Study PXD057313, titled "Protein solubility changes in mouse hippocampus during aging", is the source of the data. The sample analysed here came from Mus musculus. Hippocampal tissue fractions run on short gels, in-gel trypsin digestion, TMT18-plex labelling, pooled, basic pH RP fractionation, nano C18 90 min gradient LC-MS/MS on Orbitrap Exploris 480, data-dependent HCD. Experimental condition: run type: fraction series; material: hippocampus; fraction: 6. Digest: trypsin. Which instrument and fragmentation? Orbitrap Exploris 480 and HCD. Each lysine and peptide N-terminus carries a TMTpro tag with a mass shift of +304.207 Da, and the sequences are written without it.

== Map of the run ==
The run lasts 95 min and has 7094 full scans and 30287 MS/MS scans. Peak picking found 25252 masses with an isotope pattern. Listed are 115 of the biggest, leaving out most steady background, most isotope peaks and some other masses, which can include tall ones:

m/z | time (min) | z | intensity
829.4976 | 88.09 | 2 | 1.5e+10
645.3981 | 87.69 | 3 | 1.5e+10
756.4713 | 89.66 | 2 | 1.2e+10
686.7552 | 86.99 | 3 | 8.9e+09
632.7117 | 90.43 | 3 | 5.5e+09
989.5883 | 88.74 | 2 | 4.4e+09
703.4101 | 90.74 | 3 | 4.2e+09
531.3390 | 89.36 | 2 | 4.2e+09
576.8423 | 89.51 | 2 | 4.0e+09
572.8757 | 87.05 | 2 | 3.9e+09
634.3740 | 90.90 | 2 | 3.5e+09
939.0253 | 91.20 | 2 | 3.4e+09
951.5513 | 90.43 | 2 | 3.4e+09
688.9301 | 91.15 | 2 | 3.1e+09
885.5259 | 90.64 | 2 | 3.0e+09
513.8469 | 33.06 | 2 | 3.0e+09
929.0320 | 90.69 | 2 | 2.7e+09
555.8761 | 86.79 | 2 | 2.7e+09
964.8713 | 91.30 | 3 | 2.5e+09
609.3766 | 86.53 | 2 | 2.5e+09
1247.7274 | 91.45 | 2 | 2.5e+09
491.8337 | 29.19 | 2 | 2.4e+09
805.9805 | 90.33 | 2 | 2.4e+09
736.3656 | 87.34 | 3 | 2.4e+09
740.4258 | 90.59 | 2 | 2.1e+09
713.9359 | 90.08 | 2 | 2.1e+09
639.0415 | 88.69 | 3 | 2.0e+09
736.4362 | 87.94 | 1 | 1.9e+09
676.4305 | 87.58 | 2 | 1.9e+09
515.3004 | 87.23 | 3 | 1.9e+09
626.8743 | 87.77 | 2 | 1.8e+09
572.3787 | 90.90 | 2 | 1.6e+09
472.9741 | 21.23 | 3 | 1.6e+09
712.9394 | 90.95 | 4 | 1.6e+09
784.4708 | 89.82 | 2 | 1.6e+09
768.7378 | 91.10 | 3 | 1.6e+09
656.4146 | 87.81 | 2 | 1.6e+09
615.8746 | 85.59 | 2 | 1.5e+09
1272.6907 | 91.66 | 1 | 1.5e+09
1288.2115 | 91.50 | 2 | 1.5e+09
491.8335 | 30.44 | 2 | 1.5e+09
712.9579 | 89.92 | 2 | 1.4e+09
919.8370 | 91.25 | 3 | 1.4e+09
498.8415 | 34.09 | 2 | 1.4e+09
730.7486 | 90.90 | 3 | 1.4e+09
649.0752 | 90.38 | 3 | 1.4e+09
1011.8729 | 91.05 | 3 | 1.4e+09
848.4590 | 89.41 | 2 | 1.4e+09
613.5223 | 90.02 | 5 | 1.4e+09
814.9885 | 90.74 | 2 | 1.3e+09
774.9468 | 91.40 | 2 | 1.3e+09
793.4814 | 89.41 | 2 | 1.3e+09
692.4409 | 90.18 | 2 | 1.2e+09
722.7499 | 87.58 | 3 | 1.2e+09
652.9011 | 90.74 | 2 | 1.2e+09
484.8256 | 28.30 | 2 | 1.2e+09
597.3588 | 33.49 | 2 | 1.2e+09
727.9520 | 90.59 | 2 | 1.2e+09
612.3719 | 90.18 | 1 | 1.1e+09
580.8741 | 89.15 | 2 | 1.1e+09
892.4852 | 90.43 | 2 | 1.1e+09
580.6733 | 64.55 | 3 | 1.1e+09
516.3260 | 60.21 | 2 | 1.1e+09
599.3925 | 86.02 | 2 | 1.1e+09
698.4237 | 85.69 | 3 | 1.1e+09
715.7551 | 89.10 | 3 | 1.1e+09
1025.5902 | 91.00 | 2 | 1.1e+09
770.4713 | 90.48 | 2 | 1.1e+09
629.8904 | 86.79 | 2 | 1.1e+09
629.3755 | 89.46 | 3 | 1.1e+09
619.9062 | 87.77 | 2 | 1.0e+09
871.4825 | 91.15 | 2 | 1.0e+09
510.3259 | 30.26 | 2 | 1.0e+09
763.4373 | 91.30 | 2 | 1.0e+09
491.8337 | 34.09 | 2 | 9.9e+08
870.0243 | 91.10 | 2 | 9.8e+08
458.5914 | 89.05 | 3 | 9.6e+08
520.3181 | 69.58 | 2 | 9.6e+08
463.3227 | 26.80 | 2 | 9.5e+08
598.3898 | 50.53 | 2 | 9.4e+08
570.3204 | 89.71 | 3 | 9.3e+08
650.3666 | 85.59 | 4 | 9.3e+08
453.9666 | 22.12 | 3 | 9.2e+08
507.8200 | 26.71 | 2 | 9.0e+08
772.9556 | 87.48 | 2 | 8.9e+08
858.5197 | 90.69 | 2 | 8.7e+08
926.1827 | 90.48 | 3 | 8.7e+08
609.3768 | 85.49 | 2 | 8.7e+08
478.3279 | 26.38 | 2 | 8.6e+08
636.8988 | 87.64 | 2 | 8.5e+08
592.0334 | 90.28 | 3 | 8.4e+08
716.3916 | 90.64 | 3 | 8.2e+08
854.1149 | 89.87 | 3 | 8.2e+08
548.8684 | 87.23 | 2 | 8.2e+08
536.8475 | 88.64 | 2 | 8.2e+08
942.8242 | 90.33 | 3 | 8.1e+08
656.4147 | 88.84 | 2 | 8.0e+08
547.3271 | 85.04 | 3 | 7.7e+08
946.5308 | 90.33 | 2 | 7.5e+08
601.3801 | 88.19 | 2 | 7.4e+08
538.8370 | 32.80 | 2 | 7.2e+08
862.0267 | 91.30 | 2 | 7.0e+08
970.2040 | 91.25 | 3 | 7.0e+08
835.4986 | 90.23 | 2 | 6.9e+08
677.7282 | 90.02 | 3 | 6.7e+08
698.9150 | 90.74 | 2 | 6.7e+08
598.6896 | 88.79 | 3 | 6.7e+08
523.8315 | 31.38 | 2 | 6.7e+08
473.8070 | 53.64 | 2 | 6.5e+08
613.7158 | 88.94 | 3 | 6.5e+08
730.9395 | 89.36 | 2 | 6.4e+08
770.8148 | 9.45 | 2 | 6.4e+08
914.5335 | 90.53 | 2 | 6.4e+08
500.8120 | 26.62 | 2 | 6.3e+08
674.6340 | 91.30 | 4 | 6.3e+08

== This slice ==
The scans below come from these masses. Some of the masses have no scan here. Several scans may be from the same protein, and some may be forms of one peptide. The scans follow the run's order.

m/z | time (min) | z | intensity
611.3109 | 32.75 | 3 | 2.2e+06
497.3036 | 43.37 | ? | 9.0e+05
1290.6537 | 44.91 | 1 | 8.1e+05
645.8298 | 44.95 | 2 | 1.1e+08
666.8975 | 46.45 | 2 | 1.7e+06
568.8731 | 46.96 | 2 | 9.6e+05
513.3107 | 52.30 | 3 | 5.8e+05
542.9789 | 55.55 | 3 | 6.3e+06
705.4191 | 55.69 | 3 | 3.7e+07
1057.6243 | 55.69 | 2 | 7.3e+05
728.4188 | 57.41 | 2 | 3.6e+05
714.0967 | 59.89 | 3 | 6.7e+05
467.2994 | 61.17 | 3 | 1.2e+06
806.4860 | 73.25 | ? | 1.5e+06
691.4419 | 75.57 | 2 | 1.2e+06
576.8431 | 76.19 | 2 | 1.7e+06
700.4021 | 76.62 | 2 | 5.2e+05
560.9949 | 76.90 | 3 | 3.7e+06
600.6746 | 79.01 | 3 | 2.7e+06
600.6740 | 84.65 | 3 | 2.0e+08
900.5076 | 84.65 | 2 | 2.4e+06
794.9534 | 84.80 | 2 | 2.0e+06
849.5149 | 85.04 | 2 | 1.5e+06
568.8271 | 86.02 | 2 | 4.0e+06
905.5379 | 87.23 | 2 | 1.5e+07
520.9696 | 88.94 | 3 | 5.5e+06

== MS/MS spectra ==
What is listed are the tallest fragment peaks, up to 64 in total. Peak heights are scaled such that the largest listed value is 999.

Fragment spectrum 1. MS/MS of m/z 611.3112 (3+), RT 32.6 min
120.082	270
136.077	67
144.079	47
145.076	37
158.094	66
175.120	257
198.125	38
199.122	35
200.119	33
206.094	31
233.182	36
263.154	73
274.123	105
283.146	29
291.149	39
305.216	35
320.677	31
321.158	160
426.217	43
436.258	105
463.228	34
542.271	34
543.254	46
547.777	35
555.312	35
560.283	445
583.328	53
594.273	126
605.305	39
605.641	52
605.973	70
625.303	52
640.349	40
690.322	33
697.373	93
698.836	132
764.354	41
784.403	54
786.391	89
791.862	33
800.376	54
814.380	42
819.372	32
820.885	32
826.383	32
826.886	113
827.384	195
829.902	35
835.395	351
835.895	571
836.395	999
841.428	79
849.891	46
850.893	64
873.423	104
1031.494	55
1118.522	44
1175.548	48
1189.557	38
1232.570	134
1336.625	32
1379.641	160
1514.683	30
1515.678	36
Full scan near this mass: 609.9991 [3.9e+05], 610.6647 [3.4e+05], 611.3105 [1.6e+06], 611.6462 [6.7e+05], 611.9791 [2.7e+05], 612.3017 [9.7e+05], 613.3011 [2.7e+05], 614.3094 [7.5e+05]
Suggested sequence: MFGGSGTSSRPSSNR (99%)
Protein: Vimentin (Vim, P20152)
Annotation:
ion	m/z
y5	560.283
imm(F)	120.082
y1	175.120
y14-NH3	1379.641
y13-NH3	1232.570
y14++	698.836
b1	436.258
y8-NH3	873.423
b4	697.373
y7-NH3	786.391
b6	841.428
parent-NH3+++ isotope	605.973
y1-NH3	158.094
y10-NH3	1031.494
b5	784.403
b2	583.328
y13++	625.303
parent-NH3+++	605.641
y12-NH3	1175.548
y5-NH3	543.254
y11-NH3	1118.522
b3	640.349
parent-H2O+++	605.305
intact tag	305.216
y4	463.228
y5-H2O	542.271
y14-NH3++	690.322
b14-NH3++	820.885

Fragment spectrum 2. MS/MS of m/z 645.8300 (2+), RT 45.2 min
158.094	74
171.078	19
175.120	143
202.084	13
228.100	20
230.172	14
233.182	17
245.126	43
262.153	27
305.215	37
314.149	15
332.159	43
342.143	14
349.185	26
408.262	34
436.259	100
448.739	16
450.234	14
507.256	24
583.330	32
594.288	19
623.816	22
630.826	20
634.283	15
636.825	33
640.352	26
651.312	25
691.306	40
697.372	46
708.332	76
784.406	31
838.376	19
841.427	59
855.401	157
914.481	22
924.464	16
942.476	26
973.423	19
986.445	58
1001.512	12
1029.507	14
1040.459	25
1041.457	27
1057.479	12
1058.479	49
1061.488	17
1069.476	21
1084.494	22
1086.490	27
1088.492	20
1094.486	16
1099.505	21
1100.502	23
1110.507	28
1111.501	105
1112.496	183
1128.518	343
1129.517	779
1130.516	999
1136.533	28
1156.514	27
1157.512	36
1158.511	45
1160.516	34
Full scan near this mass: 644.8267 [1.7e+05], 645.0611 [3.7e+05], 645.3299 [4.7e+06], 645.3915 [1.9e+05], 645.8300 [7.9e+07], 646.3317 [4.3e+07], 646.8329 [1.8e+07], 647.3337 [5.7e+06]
Compared with scan 1, this peptide measures about 541.27 Da lighter. Recurring here: scan 1's b1, b2, b3, b4, b5, b6 and y1.
Suggested sequence: MFGGSGTSSR (99%)
Protein: Vimentin (Vim, P20152)
Annotation:
ion	m/z
y9	855.401
y1	175.120
b1	436.259
y8	708.332
y1-NH3	158.094
b6	841.427
b4	697.372
y2-NH3	245.126
y3-NH3	332.159
y8-NH3	691.306
intact tag	305.215
a1	408.262
parent-H2O++	636.825
b2	583.330
b5	784.406
y2	262.153
y3	349.185
b7	942.476
b3	640.352
y7	651.312
y5	507.256
a7	914.481
y9-NH3	838.376
y6	594.288
b7-H2O	924.464
y7-NH3	634.283
y4	450.234
b8	1029.507
int. GGS	202.084
a8	1001.512

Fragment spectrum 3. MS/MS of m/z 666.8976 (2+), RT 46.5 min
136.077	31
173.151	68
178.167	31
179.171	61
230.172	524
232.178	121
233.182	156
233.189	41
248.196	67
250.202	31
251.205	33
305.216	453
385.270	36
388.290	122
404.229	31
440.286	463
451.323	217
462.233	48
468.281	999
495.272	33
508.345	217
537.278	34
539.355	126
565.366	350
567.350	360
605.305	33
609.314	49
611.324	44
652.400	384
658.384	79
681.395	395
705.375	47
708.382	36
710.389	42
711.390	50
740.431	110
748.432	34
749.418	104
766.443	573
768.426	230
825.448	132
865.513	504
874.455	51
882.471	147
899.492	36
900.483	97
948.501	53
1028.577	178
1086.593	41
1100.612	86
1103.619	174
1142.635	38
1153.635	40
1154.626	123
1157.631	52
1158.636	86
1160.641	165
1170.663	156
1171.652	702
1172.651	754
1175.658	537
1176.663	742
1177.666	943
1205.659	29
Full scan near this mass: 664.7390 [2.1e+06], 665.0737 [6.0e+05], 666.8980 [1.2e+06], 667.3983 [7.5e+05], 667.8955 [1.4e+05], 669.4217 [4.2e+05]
Suggested sequence: YVNSGGK (99%)
Protein: Zinc finger ZZ-type and EF-hand domain-containing protein 1 (Zzef1, Q5SSH7)
Annotation:
ion	m/z
b1	468.281
y5	766.443
y6	865.513
a1	440.286
intact tag	305.216
b3	681.395
y4	652.400
b2	567.350
y3	565.366
b4	768.426
y1	451.323
y2	508.345
b6	882.471
b5	825.448
a2	539.355
a4	740.431
y5-NH3	749.418
parent-NH3++	658.384
y5-H2O	748.432
imm(Y)	136.077

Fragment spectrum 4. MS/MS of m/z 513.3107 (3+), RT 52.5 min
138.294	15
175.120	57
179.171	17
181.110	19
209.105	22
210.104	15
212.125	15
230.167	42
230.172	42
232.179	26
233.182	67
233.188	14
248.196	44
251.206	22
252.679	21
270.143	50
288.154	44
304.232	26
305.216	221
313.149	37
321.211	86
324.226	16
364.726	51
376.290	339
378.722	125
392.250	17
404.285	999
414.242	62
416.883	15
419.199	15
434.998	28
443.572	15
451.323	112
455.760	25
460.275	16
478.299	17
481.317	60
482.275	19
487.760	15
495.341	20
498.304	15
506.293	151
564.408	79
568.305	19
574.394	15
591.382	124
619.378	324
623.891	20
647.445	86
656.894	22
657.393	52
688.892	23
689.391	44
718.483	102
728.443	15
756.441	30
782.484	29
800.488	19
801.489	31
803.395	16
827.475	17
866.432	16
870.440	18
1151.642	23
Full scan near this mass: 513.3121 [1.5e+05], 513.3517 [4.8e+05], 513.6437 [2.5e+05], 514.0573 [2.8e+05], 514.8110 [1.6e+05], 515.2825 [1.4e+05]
Suggested sequence: SNLHAM[+15.9949]IK (99%)
Protein: Pre-mRNA-processing factor 40 homolog A (Prpf40a, Q9R1C7)
Annotation:
ion	m/z
b3	619.378
intact tag	305.216
b2	506.293
b4++	378.722
a3	591.382
y1	451.323
y4-CH4SO	718.483
y3-CH4SO	647.445
y2	564.408
b5++	414.242
b4	756.441
y4	782.484
a2	478.299
b1	392.250
b5	827.475
y5++	460.275
a4	728.443
b6++	487.760

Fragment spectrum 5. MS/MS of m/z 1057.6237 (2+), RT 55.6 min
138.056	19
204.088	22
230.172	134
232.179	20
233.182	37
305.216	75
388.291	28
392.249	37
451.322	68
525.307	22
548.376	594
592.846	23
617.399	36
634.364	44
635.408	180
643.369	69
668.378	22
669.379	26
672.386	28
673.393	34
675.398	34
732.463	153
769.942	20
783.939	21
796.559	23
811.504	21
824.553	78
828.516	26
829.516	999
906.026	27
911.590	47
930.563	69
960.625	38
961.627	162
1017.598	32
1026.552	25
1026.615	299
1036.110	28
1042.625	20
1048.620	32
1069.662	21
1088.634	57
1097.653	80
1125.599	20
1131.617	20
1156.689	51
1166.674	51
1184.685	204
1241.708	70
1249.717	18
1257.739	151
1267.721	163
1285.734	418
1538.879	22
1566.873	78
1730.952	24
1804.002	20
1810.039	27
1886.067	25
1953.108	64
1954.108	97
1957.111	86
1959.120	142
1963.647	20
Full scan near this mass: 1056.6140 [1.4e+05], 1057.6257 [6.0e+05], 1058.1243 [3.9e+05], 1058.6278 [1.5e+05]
Suggested sequence: SKSDASTPPSPK (99%)
Protein: Calnexin (Canx, P35564)
Annotation:
ion	m/z
y5	829.516
y2	548.376
b7	1285.734
b4	1026.615
b6	1184.685
y3	635.408
b7-H2O	1267.721
y4	732.463
a7	1257.739
b5	1097.653
b10	1566.873
b2	824.553
intact tag	305.216
y6	930.563
b7++	643.369
y1	451.322
y8	1088.634
b6-H2O	1166.674
a6	1156.689
b3	911.590
b7-H2O++	634.364
b1	392.249
y3-H2O	617.399
y7	1017.598
parent-H2O++	1048.620
b6++	592.846
a2	796.559
a10	1538.879
b10++	783.939
y5-H2O	811.504
a5	1069.662

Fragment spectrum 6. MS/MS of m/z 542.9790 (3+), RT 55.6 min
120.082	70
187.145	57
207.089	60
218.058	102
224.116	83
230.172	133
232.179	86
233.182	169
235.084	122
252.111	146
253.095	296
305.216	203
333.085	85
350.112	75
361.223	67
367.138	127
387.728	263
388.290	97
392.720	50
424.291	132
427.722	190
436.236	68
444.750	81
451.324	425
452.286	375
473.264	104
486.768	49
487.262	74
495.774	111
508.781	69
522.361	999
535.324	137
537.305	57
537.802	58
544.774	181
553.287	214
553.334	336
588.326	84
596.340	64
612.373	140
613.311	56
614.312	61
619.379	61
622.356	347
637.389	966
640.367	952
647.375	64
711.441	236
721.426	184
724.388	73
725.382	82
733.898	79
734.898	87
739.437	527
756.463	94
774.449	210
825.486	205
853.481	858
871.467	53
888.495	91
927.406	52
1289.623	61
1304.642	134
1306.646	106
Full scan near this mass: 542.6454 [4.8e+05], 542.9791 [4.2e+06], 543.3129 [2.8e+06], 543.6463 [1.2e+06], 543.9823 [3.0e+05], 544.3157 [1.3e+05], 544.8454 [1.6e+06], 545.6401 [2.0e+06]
Suggested sequence: FTSVNHDAK (99%)
Protein: E3 ubiquitin-protein ligase Praja-1 (Pja1, O55176)
Annotation:
ion	m/z
y2	522.361
y3	637.389
b3	640.367
b5	853.481
b4	739.437
y1	451.324
b1	452.286
b3-H2O	622.356
b2	553.334
int. HD	253.095
y4++	387.728
a4	711.441
b7++	553.287
y4	774.449
a5	825.486
intact tag	305.216
b4-H2O	721.426
b7-NH3++	544.774
int. NH	252.111
a3	612.373
b2-H2O	535.324
a1	424.291
int. NHD	367.138
b6++	495.774
y5	888.495
y8++	588.326
int. NH-CO	224.116
y5++	444.750
b6-NH3++	487.262
imm(F)	120.082
y5-NH3++	436.236
y3-H2O	619.379
y7++	537.802
parent-NH3+++	537.305
y5-NH3	871.467
b6-H2O++	486.768

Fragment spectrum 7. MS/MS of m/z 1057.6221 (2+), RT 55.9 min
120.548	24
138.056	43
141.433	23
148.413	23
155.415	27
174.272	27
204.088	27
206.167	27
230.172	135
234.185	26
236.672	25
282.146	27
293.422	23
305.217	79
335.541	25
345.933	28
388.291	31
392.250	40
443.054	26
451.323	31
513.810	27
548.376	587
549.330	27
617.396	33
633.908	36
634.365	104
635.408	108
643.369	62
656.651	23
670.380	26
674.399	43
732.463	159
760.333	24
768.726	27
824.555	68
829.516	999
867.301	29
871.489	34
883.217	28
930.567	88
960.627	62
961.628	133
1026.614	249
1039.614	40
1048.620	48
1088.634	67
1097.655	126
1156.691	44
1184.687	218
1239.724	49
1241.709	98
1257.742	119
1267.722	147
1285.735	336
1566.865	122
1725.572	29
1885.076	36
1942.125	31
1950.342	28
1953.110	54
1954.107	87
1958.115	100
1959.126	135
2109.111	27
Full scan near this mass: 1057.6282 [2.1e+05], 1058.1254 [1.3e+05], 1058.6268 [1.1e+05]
The same precursor as scan 5 and at about the same time. Shared peaks include that scan's b10, y1, y2, y3, y4, y5, y6 and y8.
Suggested sequence: SKSDASTPPSPK (99%)
Protein: Calnexin (Canx, P35564)
Annotation:
ion	m/z
y5	829.516
y2	548.376
b7	1285.735
b4	1026.614
b6	1184.687
y4	732.463
b7-H2O	1267.722
b5	1097.655
b10	1566.865
a7	1257.742
y3	635.408
b7-H2O++	634.365
y6	930.567
intact tag	305.217
b2	824.555
y8	1088.634
b7++	643.369
parent-H2O++	1048.620
a6	1156.691
b1	392.250
y3-H2O	617.396
y1	451.323
int. PPS	282.146

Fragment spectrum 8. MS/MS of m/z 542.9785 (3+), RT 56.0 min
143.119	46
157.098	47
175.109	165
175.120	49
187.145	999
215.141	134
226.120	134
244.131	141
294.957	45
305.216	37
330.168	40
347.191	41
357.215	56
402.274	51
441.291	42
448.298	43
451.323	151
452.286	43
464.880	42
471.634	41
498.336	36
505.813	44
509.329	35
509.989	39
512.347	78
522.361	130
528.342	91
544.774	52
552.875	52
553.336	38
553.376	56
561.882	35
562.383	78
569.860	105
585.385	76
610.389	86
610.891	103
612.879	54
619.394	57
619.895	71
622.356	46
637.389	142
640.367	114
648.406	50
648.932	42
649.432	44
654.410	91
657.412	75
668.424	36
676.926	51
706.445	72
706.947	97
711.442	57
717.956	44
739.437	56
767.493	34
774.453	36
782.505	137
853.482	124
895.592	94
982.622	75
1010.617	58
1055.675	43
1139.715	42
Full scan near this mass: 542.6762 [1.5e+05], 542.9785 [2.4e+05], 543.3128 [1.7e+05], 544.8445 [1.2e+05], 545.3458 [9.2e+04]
Same precursor as scan 6 and at about the same time. Shared peaks include that scan's b2, b3, b4, b5, y1, y2, y3 and y4.
Suggested sequence: FTSVNHDAK (99%)
Protein: E3 ubiquitin-protein ligase Praja-1 (Pja1, O55176)
Annotation:
ion	m/z
y1	451.323
y3	637.389
y2	522.361
b5	853.482
b3	640.367
a4	711.442
b4	739.437
b7-NH3++	544.774
b3-H2O	622.356
b1	452.286
b2	553.336
intact tag	305.216
y4	774.453

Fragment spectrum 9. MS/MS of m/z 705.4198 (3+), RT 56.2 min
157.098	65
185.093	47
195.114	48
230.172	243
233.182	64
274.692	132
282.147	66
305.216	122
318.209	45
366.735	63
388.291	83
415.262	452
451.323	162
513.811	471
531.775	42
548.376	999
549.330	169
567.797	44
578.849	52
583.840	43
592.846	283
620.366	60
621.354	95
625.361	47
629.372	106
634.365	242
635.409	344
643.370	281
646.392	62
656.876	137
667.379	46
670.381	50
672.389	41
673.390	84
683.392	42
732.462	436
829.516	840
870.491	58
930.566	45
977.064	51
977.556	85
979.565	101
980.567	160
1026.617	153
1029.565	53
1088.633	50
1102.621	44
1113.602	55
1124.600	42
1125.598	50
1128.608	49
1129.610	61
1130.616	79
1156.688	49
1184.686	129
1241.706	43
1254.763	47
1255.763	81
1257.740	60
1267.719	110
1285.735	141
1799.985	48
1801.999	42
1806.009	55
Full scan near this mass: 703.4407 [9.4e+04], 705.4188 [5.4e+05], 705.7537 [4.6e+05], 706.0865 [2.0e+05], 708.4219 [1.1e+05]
The same neutral mass as scan 5, at another charge. Shared peaks include that scan's b7++, y1, y2, y3, y4, y5, y6 and y8.
Suggested sequence: SKSDASTPPSPK (99%)
Protein: Calnexin (Canx, P35564)
Annotation:
ion	m/z
y2	548.376
y5	829.516
b4++	513.811
y5++	415.262
y4	732.462
y3	635.409
b6++	592.846
b7++	643.370
b7-H2O++	634.365
b5++	549.330
y1	451.323
b4	1026.617
b7	1285.735
y2++	274.692
b6	1184.686
intact tag	305.216
b7-H2O	1267.719
int. PPS	282.147
int. PS-CO	157.098
y4++	366.735
a7	1257.740
y8	1088.633
a6	1156.688
int. PP	195.114
int. PS	185.093
y3++	318.209
y6	930.566
b6-H2O++	583.840

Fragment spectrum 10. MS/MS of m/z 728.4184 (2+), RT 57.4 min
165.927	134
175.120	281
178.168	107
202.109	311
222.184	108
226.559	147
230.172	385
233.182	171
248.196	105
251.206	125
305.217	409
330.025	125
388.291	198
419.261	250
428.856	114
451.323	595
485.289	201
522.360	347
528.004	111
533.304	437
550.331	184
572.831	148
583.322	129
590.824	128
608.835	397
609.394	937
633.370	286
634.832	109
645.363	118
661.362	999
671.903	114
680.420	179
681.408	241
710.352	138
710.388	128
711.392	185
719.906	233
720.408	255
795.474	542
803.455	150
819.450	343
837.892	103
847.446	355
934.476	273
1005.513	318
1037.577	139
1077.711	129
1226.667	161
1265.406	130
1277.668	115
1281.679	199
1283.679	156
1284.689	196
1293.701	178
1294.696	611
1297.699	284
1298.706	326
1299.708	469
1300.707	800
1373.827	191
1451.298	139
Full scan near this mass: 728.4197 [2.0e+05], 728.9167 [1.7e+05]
Suggested sequence: NNQWSAK (99%)
Protein: CUB and Sushi multiple domains 2 (Csmd2, V9GX34)
Annotation:
ion	m/z
b3	661.362
y3	609.394
y1	451.323
y4	795.474
b2	533.304
intact tag	305.217
b4	847.446
y2	522.360
a4	819.450
b6	1005.513
a3	633.370
b5	934.476
parent-NH3++ isotope	720.408
b1	419.261
parent-NH3++	719.906
y6	1037.577

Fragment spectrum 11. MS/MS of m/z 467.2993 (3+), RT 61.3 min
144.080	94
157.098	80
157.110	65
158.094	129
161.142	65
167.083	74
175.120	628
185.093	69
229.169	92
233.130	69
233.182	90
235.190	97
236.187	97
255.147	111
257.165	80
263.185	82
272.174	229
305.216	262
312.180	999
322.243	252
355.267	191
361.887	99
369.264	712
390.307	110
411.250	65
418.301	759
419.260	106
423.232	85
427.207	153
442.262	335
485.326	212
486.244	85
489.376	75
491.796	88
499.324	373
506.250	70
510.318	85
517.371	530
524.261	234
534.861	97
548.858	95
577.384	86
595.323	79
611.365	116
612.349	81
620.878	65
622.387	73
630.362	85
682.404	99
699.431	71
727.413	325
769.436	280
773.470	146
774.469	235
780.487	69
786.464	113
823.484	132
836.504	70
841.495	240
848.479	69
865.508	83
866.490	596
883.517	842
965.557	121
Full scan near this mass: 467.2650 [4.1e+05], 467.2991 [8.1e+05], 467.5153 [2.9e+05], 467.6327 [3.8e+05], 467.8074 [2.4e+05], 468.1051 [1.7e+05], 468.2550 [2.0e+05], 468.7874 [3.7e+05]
Suggested sequence: LVPSATVRPR (99%)
Protein: Alanine--tRNA ligase, mitochondrial (Aars2, Q14CH7)
Annotation:
ion	m/z
y8	883.517
b1	418.301
y1	175.120
y8-NH3	866.490
b2	517.371
y8++	442.262
y7-NH3	769.436
intact tag	305.216
y2	272.174
y1-NH3	158.094
y9-NH3	965.557
y5-NH3	611.365
y7	786.464
y2-NH3	255.147
a1	390.307
y6-NH3	682.404
y9++	491.796
y4-NH3	510.318
y8-H2O	865.508
int. PSATVR	612.349
int. PS-CO	157.098
a2	489.376
int. PS-H2O	167.083
y6	699.431
int. PS	185.093
y1-H2O	157.110
y3-NH3	411.250

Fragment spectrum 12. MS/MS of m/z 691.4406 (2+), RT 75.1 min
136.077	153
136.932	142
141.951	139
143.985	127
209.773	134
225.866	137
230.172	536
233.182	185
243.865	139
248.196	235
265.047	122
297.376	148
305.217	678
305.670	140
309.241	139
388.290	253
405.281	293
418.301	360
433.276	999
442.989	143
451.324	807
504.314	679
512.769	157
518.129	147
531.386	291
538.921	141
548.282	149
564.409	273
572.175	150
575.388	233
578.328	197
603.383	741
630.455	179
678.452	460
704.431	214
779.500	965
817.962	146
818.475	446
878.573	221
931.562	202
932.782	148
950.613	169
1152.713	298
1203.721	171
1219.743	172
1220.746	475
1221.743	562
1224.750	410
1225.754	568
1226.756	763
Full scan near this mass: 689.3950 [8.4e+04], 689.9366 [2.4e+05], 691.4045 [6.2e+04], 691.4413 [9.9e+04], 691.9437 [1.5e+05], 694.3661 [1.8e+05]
Suggested sequence: QAVTNLK (99%)
Protein: Thyroid hormone receptor interactor 11 (Trip11, B2RY51)
Annotation:
ion	m/z
b1	433.276
y4	779.500
y1	451.324
b3	603.383
b2	504.314
intact tag	305.217
y3	678.452
b5	818.475
a1	405.281
y2	564.409
a3	575.388
y5	878.573
b4	704.431
b6	931.562

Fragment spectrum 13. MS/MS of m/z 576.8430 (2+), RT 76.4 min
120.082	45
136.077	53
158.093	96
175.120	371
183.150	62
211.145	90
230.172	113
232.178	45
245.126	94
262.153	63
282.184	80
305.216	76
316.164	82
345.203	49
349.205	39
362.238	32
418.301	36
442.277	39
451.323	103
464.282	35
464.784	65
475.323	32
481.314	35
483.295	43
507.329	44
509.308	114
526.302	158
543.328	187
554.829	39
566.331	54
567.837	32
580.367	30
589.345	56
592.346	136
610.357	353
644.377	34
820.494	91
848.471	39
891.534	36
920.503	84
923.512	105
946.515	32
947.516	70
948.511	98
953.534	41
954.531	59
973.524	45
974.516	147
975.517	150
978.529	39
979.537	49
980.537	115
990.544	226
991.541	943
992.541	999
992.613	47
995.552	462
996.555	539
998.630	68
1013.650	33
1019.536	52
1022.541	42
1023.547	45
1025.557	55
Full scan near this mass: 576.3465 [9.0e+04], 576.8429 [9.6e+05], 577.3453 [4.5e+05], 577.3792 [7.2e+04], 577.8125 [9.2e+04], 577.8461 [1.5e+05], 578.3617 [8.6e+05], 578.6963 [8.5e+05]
Suggested sequence: GFTPLASR (99%)
Protein: Isoform 2 of CLIP-associating protein 1 (Clasp1, Q80TV8-2)
Annotation:
ion	m/z
y1	175.120
b3	610.357
y5	543.328
y5-NH3	526.302
b3-H2O	592.346
b2	509.308
y1-NH3	158.093
y2-NH3	245.126
b5	820.494
y3-NH3	316.164
int. PLA	282.184
intact tag	305.216
y2	262.153
imm(F)	120.082
b6	891.534
a2	481.314
y6	644.377
parent-H2O++	567.837
b1	362.238

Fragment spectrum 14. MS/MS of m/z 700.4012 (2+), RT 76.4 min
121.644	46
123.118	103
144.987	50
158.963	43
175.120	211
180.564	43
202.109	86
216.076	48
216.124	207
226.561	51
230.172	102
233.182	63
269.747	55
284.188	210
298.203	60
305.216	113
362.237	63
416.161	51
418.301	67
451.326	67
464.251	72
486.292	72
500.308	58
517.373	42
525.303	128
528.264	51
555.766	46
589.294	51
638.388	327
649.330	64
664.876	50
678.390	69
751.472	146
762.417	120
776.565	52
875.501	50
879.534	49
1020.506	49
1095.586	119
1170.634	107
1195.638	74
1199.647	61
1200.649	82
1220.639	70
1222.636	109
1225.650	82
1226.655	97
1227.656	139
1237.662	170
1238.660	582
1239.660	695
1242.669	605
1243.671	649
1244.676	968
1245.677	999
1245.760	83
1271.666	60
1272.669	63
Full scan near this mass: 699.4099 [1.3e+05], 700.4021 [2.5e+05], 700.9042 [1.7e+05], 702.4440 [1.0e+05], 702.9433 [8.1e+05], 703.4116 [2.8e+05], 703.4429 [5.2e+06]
Suggested sequence: GYLLQGSTTR (90%)
Protein: CUB and Sushi multiple domains 2 (Csmd2, V9GX34)
Annotation:
ion	m/z
b3	638.388
y1	175.120
b4	751.472
b2	525.303
y7	762.417
intact tag	305.216
y4	464.251
y6	649.330
b1	362.237
y8	875.501
b5	879.534

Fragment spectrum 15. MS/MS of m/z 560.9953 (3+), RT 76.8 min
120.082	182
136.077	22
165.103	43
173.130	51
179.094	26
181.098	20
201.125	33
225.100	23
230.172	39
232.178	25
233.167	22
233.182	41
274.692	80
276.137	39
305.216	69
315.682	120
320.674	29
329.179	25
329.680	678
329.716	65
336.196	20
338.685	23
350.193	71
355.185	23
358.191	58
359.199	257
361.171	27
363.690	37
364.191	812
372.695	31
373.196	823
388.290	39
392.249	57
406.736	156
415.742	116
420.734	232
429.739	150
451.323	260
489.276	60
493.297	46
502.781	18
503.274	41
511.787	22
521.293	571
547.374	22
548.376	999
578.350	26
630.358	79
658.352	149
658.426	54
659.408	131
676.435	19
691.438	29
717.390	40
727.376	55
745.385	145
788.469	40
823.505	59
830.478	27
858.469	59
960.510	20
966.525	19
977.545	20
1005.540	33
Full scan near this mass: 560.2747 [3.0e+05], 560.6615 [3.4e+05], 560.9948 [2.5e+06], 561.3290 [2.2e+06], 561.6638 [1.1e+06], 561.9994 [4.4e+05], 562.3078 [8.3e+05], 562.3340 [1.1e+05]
Suggested sequence: SEHSLFQPK (99%)
Protein: Neuron navigator 1 (Nav1, Q8CH77)
Annotation:
ion	m/z
y2	548.376
b4++	373.196
b4-H2O++	364.191
b3++	329.680
b2	521.293
y1	451.323
b5-H2O++	420.734
imm(F)	120.082
b5++	429.739
b3	658.352
b4	745.385
y3-NH3	659.408
y2++	274.692
a3	630.358
intact tag	305.216
b5	858.469
y4	823.505
b1	392.249
b4-H2O	727.376
y3-H2O	658.426
int. SL-CO	173.130
a2	493.297
b6++	503.274
a4	717.390
int. FQ	276.137
b6	1005.540
int. SL	201.125
b3-H2O++	320.674
a5	830.478
int. HS	225.100
a6	977.545
y3	676.435

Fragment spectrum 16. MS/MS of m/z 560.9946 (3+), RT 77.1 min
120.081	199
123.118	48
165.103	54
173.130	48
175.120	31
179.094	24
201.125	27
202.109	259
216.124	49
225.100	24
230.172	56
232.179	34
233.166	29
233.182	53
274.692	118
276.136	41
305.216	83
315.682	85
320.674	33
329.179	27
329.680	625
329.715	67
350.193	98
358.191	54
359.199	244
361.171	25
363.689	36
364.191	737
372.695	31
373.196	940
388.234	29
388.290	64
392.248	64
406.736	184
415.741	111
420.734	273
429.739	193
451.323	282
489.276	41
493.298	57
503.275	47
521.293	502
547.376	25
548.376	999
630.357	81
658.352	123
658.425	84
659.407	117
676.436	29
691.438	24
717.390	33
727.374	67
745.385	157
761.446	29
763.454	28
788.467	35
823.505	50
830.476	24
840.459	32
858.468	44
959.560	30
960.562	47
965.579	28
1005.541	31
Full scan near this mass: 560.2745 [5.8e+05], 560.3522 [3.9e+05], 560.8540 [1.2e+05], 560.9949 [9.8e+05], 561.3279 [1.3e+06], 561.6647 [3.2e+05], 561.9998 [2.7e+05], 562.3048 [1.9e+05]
The same precursor as scan 15 and at about the same time. The peaks in common include scan 15's b5++, b6, b6++, y1, y2, y2++, y3 and y4.
Suggested sequence: SEHSLFQPK (99%)
Protein: Neuron navigator 1 (Nav1, Q8CH77)
Annotation:
ion	m/z
y2	548.376
b4++	373.196
b4-H2O++	364.191
b3++	329.680
b2	521.293
y1	451.323
b5-H2O++	420.734
imm(F)	120.081
b5++	429.739
b4	745.385
b3	658.352
y2++	274.692
y3-NH3	659.407
y3-H2O	658.425
intact tag	305.216
a3	630.357
b4-H2O	727.374
b1	392.248
a2	493.298
y4	823.505
int. SL-CO	173.130
b6++	503.275
b5	858.468
int. FQ	276.136
b3-H2O++	320.674
a4	717.390
b5-H2O	840.459
b6	1005.541
y3	676.436
int. SL	201.125
int. HS	225.100
a5	830.476

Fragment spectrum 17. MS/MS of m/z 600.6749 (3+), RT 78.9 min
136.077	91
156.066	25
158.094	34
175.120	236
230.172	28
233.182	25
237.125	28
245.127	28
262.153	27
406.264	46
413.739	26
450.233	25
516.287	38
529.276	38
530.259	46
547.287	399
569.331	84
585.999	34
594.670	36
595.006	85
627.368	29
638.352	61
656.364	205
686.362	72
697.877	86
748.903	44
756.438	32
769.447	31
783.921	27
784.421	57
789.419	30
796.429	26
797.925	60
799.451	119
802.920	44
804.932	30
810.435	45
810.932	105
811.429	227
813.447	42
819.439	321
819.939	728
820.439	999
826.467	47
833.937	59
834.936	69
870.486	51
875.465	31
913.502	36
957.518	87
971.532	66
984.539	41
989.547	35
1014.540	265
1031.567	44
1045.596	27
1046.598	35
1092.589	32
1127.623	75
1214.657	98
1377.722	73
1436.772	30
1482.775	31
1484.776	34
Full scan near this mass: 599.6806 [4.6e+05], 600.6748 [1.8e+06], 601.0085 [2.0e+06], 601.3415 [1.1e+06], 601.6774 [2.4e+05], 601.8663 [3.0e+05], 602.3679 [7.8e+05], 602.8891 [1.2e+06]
Suggested sequence: TYSLGSALRPSTSR (99%)
Protein: Vimentin (Vim, P20152)
Annotation:
ion	m/z
y5	547.287
y10-NH3	1014.540
y1	175.120
b3	656.364
y7-NH3	799.451
y12-NH3	1214.657
imm(Y)	136.077
y9-NH3	957.518
y13++	697.877
b2	569.331
y11-NH3	1127.623
y13-NH3	1377.722
y6-NH3	686.362
b3-H2O	638.352
y8-NH3	870.486
b5	826.467
b1	406.264
y5-NH3	530.259
y10	1031.567
b13++	813.447
b7	984.539
y10++	516.287
y5-H2O	529.276
b6	913.502
parent-H2O+++	594.670
y1-NH3	158.094
b4	769.447
b13-NH3++	804.932
b9++	627.368
y2-NH3	245.127
y2	262.153
y4	450.233

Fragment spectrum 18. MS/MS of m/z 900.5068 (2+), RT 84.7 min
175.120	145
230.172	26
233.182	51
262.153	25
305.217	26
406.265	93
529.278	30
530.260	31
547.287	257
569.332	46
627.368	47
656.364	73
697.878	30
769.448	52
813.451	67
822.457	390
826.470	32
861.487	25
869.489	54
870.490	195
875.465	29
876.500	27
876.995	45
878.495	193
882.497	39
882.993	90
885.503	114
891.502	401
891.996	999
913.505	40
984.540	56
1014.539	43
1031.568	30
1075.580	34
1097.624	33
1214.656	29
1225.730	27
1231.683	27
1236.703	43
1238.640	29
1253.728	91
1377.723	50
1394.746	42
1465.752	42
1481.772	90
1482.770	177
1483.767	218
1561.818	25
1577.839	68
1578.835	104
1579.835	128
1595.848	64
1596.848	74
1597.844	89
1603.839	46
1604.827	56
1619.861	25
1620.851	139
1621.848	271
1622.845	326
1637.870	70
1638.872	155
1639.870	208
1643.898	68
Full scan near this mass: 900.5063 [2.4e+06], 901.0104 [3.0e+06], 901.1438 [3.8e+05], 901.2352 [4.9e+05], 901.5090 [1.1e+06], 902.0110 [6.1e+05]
Same neutral mass as scan 17, at another charge, but 6 min later. Shared peaks include scan 17's b7, b9++, b13++, y1, y2, y5, y10 and y13++.
Suggested sequence: TYSLGSALRPSTSR (99%)
Protein: Vimentin (Vim, P20152)
Annotation:
ion	m/z
parent-NH3++	891.996
parent-H2O++	891.502
y5	547.287
y8-NH3	870.490
y1	175.120
a6	885.503
b1	406.265
b9	1253.728
b3	656.364
b13++	813.451
b7	984.540
b4	769.448
y13-NH3	1377.723
b9++	627.368
b2	569.332
y10-NH3	1014.539
b9-NH3	1236.703
y13	1394.746
b6	913.505
b8	1097.624
b5	826.470
y5-NH3	530.260
y13++	697.878
y10	1031.568
y5-H2O	529.278
y12-NH3	1214.656
y12	1231.683
a9	1225.730
intact tag	305.217
y2	262.153

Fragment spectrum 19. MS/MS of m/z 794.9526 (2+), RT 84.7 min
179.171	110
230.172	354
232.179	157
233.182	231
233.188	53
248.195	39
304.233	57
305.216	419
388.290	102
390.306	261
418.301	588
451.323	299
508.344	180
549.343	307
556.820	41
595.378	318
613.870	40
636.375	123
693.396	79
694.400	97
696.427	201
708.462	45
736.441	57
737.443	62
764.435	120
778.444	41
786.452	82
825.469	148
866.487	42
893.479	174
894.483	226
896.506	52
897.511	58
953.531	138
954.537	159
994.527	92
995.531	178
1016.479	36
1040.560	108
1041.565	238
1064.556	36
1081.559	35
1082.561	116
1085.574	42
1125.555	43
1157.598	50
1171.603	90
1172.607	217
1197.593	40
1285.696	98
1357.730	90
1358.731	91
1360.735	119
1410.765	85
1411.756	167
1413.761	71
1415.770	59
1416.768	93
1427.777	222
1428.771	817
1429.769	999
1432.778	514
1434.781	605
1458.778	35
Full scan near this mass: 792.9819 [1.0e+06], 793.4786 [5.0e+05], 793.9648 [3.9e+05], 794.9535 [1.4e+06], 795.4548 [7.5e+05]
Suggested sequence: LMSGAETSGK (99%)
Protein: Activating signal cointegrator 1 (Trip4, Q9QXN3)
Annotation:
ion	m/z
b1	418.301
intact tag	305.216
y3	595.378
b2	549.343
y1	451.323
a1	390.306
y4	696.427
y2	508.344
b6	893.479
y7 isotope	954.537
y5	825.469
y7	953.531
b3	636.375
b5	764.435
y8	1040.560
b7	994.527
y9	1171.603
b4	693.396
y6 isotope	897.511
a5	736.441
y6	896.506
b8	1081.559

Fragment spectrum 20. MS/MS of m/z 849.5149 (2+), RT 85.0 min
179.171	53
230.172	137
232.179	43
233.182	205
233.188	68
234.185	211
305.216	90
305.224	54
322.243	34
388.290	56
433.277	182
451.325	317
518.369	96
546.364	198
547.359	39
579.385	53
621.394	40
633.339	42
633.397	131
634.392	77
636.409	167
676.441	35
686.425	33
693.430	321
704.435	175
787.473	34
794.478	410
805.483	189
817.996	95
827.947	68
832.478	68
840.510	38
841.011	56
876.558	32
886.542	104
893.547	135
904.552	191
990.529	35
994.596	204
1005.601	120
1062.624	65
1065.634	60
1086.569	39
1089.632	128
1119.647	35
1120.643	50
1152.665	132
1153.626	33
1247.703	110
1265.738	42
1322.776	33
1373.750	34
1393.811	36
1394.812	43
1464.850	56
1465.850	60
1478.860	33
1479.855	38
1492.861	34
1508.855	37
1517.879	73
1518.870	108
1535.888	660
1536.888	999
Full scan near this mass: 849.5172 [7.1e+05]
Suggested sequence: QLFLEPSQK (95%)
Protein: Pentatricopeptide repeat-containing protein 1, mitochondrial (Ptcd1, Q8C2E4)
Annotation:
ion	m/z
b3	693.430
y1	451.325
b2	546.364
b1	433.277
y7	1152.665
y6	1005.601
b8	1247.703
a2	518.369
intact tag	305.216
parent-NH3++	841.011
y2	579.385
y8	1265.738
parent-H2O++	840.510
b7	1119.647

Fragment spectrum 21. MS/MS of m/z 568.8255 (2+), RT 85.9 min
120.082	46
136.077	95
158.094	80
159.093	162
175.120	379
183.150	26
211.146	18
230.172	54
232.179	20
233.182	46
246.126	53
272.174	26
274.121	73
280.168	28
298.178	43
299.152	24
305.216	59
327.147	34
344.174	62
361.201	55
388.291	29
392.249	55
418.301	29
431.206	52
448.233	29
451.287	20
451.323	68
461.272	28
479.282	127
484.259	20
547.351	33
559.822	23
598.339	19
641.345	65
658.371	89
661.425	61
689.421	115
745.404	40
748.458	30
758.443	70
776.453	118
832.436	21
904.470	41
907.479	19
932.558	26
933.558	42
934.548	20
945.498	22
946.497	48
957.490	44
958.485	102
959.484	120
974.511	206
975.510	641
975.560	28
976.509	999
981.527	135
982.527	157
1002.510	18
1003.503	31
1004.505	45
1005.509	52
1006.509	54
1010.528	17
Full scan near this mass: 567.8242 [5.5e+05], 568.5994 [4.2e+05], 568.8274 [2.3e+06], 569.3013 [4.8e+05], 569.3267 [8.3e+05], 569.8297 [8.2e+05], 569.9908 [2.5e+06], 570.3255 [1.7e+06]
Suggested sequence: SSPLSWR (98%)
Protein: Neuron navigator 1 (Nav1, Q8CH77)
Annotation:
ion	m/z
y1	175.120
imm(W)	159.093
b2	479.282
b5	776.453
b4	689.421
y5	658.371
y1-NH3	158.094
b5-H2O	758.443
y5-NH3	641.345
y2-NH3	344.174
a4	661.425
intact tag	305.216
b1	392.249
y2	361.201
y3-NH3	431.206
int. SPL	298.178
y6	745.404
a5	748.458
y3	448.233
b2-H2O	461.272
int. SPL-H2O	280.168
parent-H2O++	559.822
a2	451.287
int. PLSW	484.259

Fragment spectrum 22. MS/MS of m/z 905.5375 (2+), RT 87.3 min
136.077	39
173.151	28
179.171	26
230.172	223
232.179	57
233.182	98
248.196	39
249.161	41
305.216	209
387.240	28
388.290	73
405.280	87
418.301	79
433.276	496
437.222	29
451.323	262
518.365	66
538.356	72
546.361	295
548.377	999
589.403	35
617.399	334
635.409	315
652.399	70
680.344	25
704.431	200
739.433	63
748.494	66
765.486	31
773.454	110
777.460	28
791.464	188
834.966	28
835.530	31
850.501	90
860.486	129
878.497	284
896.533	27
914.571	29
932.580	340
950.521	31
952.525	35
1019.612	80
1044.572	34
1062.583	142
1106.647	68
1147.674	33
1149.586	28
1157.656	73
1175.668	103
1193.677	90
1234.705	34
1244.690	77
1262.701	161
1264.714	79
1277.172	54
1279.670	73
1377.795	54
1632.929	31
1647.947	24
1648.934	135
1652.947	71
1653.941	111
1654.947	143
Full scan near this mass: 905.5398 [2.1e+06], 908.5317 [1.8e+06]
Suggested sequence: QIASSSPSLSPK (99%)
Protein: Protein TANC1 (Tanc1, Q0VGY8)
Annotation:
ion	m/z
y2	548.377
b1	433.276
y6	932.580
b3	617.399
y3	635.409
b2	546.361
b6	878.497
y1	451.323
intact tag	305.216
b4	704.431
b5	791.464
b10	1262.701
b8	1062.583
b6-H2O	860.486
b5-H2O	773.454
b9	1175.668
a6	850.501
y9	1193.677
a1	405.280
y7	1019.612
y10	1264.714
b10-H2O	1244.690
b9-H2O	1157.656
y8	1106.647
y4	748.494
a2	518.365
y11	1377.795
a3	589.403
a10	1234.705
b8-H2O	1044.572
a9	1147.674
y5	835.530
y6-H2O	914.571
parent-H2O++	896.533

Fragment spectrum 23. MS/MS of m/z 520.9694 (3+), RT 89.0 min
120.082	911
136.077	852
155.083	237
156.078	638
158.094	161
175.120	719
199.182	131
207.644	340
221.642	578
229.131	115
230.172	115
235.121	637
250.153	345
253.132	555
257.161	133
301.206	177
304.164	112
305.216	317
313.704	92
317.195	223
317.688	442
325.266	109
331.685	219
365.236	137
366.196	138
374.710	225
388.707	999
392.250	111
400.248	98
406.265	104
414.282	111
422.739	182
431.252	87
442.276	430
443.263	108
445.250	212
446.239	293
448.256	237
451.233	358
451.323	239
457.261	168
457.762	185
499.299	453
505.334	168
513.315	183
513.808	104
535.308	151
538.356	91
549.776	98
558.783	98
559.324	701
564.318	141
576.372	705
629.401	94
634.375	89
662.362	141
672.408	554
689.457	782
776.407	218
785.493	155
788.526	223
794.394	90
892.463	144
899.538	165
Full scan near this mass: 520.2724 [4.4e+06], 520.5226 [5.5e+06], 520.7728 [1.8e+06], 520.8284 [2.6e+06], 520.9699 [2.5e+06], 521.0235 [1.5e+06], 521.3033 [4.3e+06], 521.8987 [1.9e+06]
Suggested sequence: HGYNLLLEAAR (99%)
Protein: Pentatricopeptide repeat-containing protein 1, mitochondrial (Ptcd1, Q8C2E4)
Annotation:
ion	m/z
b4++	388.707
imm(Y)	136.077
y1	175.120
y5	559.324
b1++	221.642
y6	672.408
b2	499.299
b1	442.276
b2++	250.153
intact tag	305.216
y4	446.239
y3	317.195
b3++	331.685
b4	776.407
b5++	445.250
y8	899.538
y1-NH3	158.094
y7	785.493
b3	662.362
y2-NH3	229.131
a1	414.282

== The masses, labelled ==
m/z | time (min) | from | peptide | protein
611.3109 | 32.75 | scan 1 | MFGGSGTSSRPSSNR | Vim
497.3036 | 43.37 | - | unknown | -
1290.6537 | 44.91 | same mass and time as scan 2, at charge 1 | MFGGSGTSSR | Vim
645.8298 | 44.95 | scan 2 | MFGGSGTSSR | Vim
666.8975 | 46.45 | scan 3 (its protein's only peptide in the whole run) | YVNSGGK | Zzef1 (rests on one peptide)
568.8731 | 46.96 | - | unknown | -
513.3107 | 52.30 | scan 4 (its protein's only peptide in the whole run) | SNLHAM[+15.9949]IK | Prpf40a (rests on one peptide)
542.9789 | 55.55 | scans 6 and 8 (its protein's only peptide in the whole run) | FTSVNHDAK | Pja1 (rests on one peptide)
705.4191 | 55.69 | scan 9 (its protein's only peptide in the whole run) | SKSDASTPPSPK | Canx (rests on one peptide)
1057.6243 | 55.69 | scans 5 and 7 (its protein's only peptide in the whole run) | SKSDASTPPSPK | Canx (rests on one peptide)
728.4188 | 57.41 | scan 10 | NNQWSAK | Csmd2
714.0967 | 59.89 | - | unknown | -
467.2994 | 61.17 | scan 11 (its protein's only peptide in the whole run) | LVPSATVRPR | Aars2 (rests on one peptide)
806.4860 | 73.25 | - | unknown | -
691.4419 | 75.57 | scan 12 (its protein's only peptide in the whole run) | QAVTNLK | Trip11 (rests on one peptide)
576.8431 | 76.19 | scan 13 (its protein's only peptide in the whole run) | GFTPLASR | Clasp1 (rests on one peptide)
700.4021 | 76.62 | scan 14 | GYLLQGSTTR | Csmd2
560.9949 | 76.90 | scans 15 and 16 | SEHSLFQPK | Nav1
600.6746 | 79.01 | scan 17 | TYSLGSALRPSTSR | Vim
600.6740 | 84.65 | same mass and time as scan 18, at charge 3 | TYSLGSALRPSTSR | Vim
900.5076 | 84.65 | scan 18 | TYSLGSALRPSTSR | Vim
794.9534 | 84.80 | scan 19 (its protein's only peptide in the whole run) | LMSGAETSGK | Trip4 (rests on one peptide)
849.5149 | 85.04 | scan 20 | QLFLEPSQK | Ptcd1
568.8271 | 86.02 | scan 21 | SSPLSWR | Nav1
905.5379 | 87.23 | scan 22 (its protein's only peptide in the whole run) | QIASSSPSLSPK | Tanc1 (rests on one peptide)
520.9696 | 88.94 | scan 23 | HGYNLLLEAAR | Ptcd1

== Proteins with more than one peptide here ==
- Scans 1, 2, 17 and 18: 3 peptides of Vimentin (Vim, P20152). These scans cover residues 14-28 and 37-50 of its 466 residues.
- Scans 10 and 14: 2 peptides of CUB and Sushi multiple domains 2 (Csmd2, V9GX34). These scans cover residues 609-615 and 3285-3294 of its 3611 residues.
- Scans 15, 16 and 21: 2 peptides of Neuron navigator 1 (Nav1, Q8CH77). These scans cover residues 145-153 and 314-320 of its 1875 residues.
- Scans 20 and 23: 2 peptides of Pentatricopeptide repeat-containing protein 1, mitochondrial (Ptcd1, Q8C2E4). These scans cover residues 318-328 and 384-392 of its 695 residues.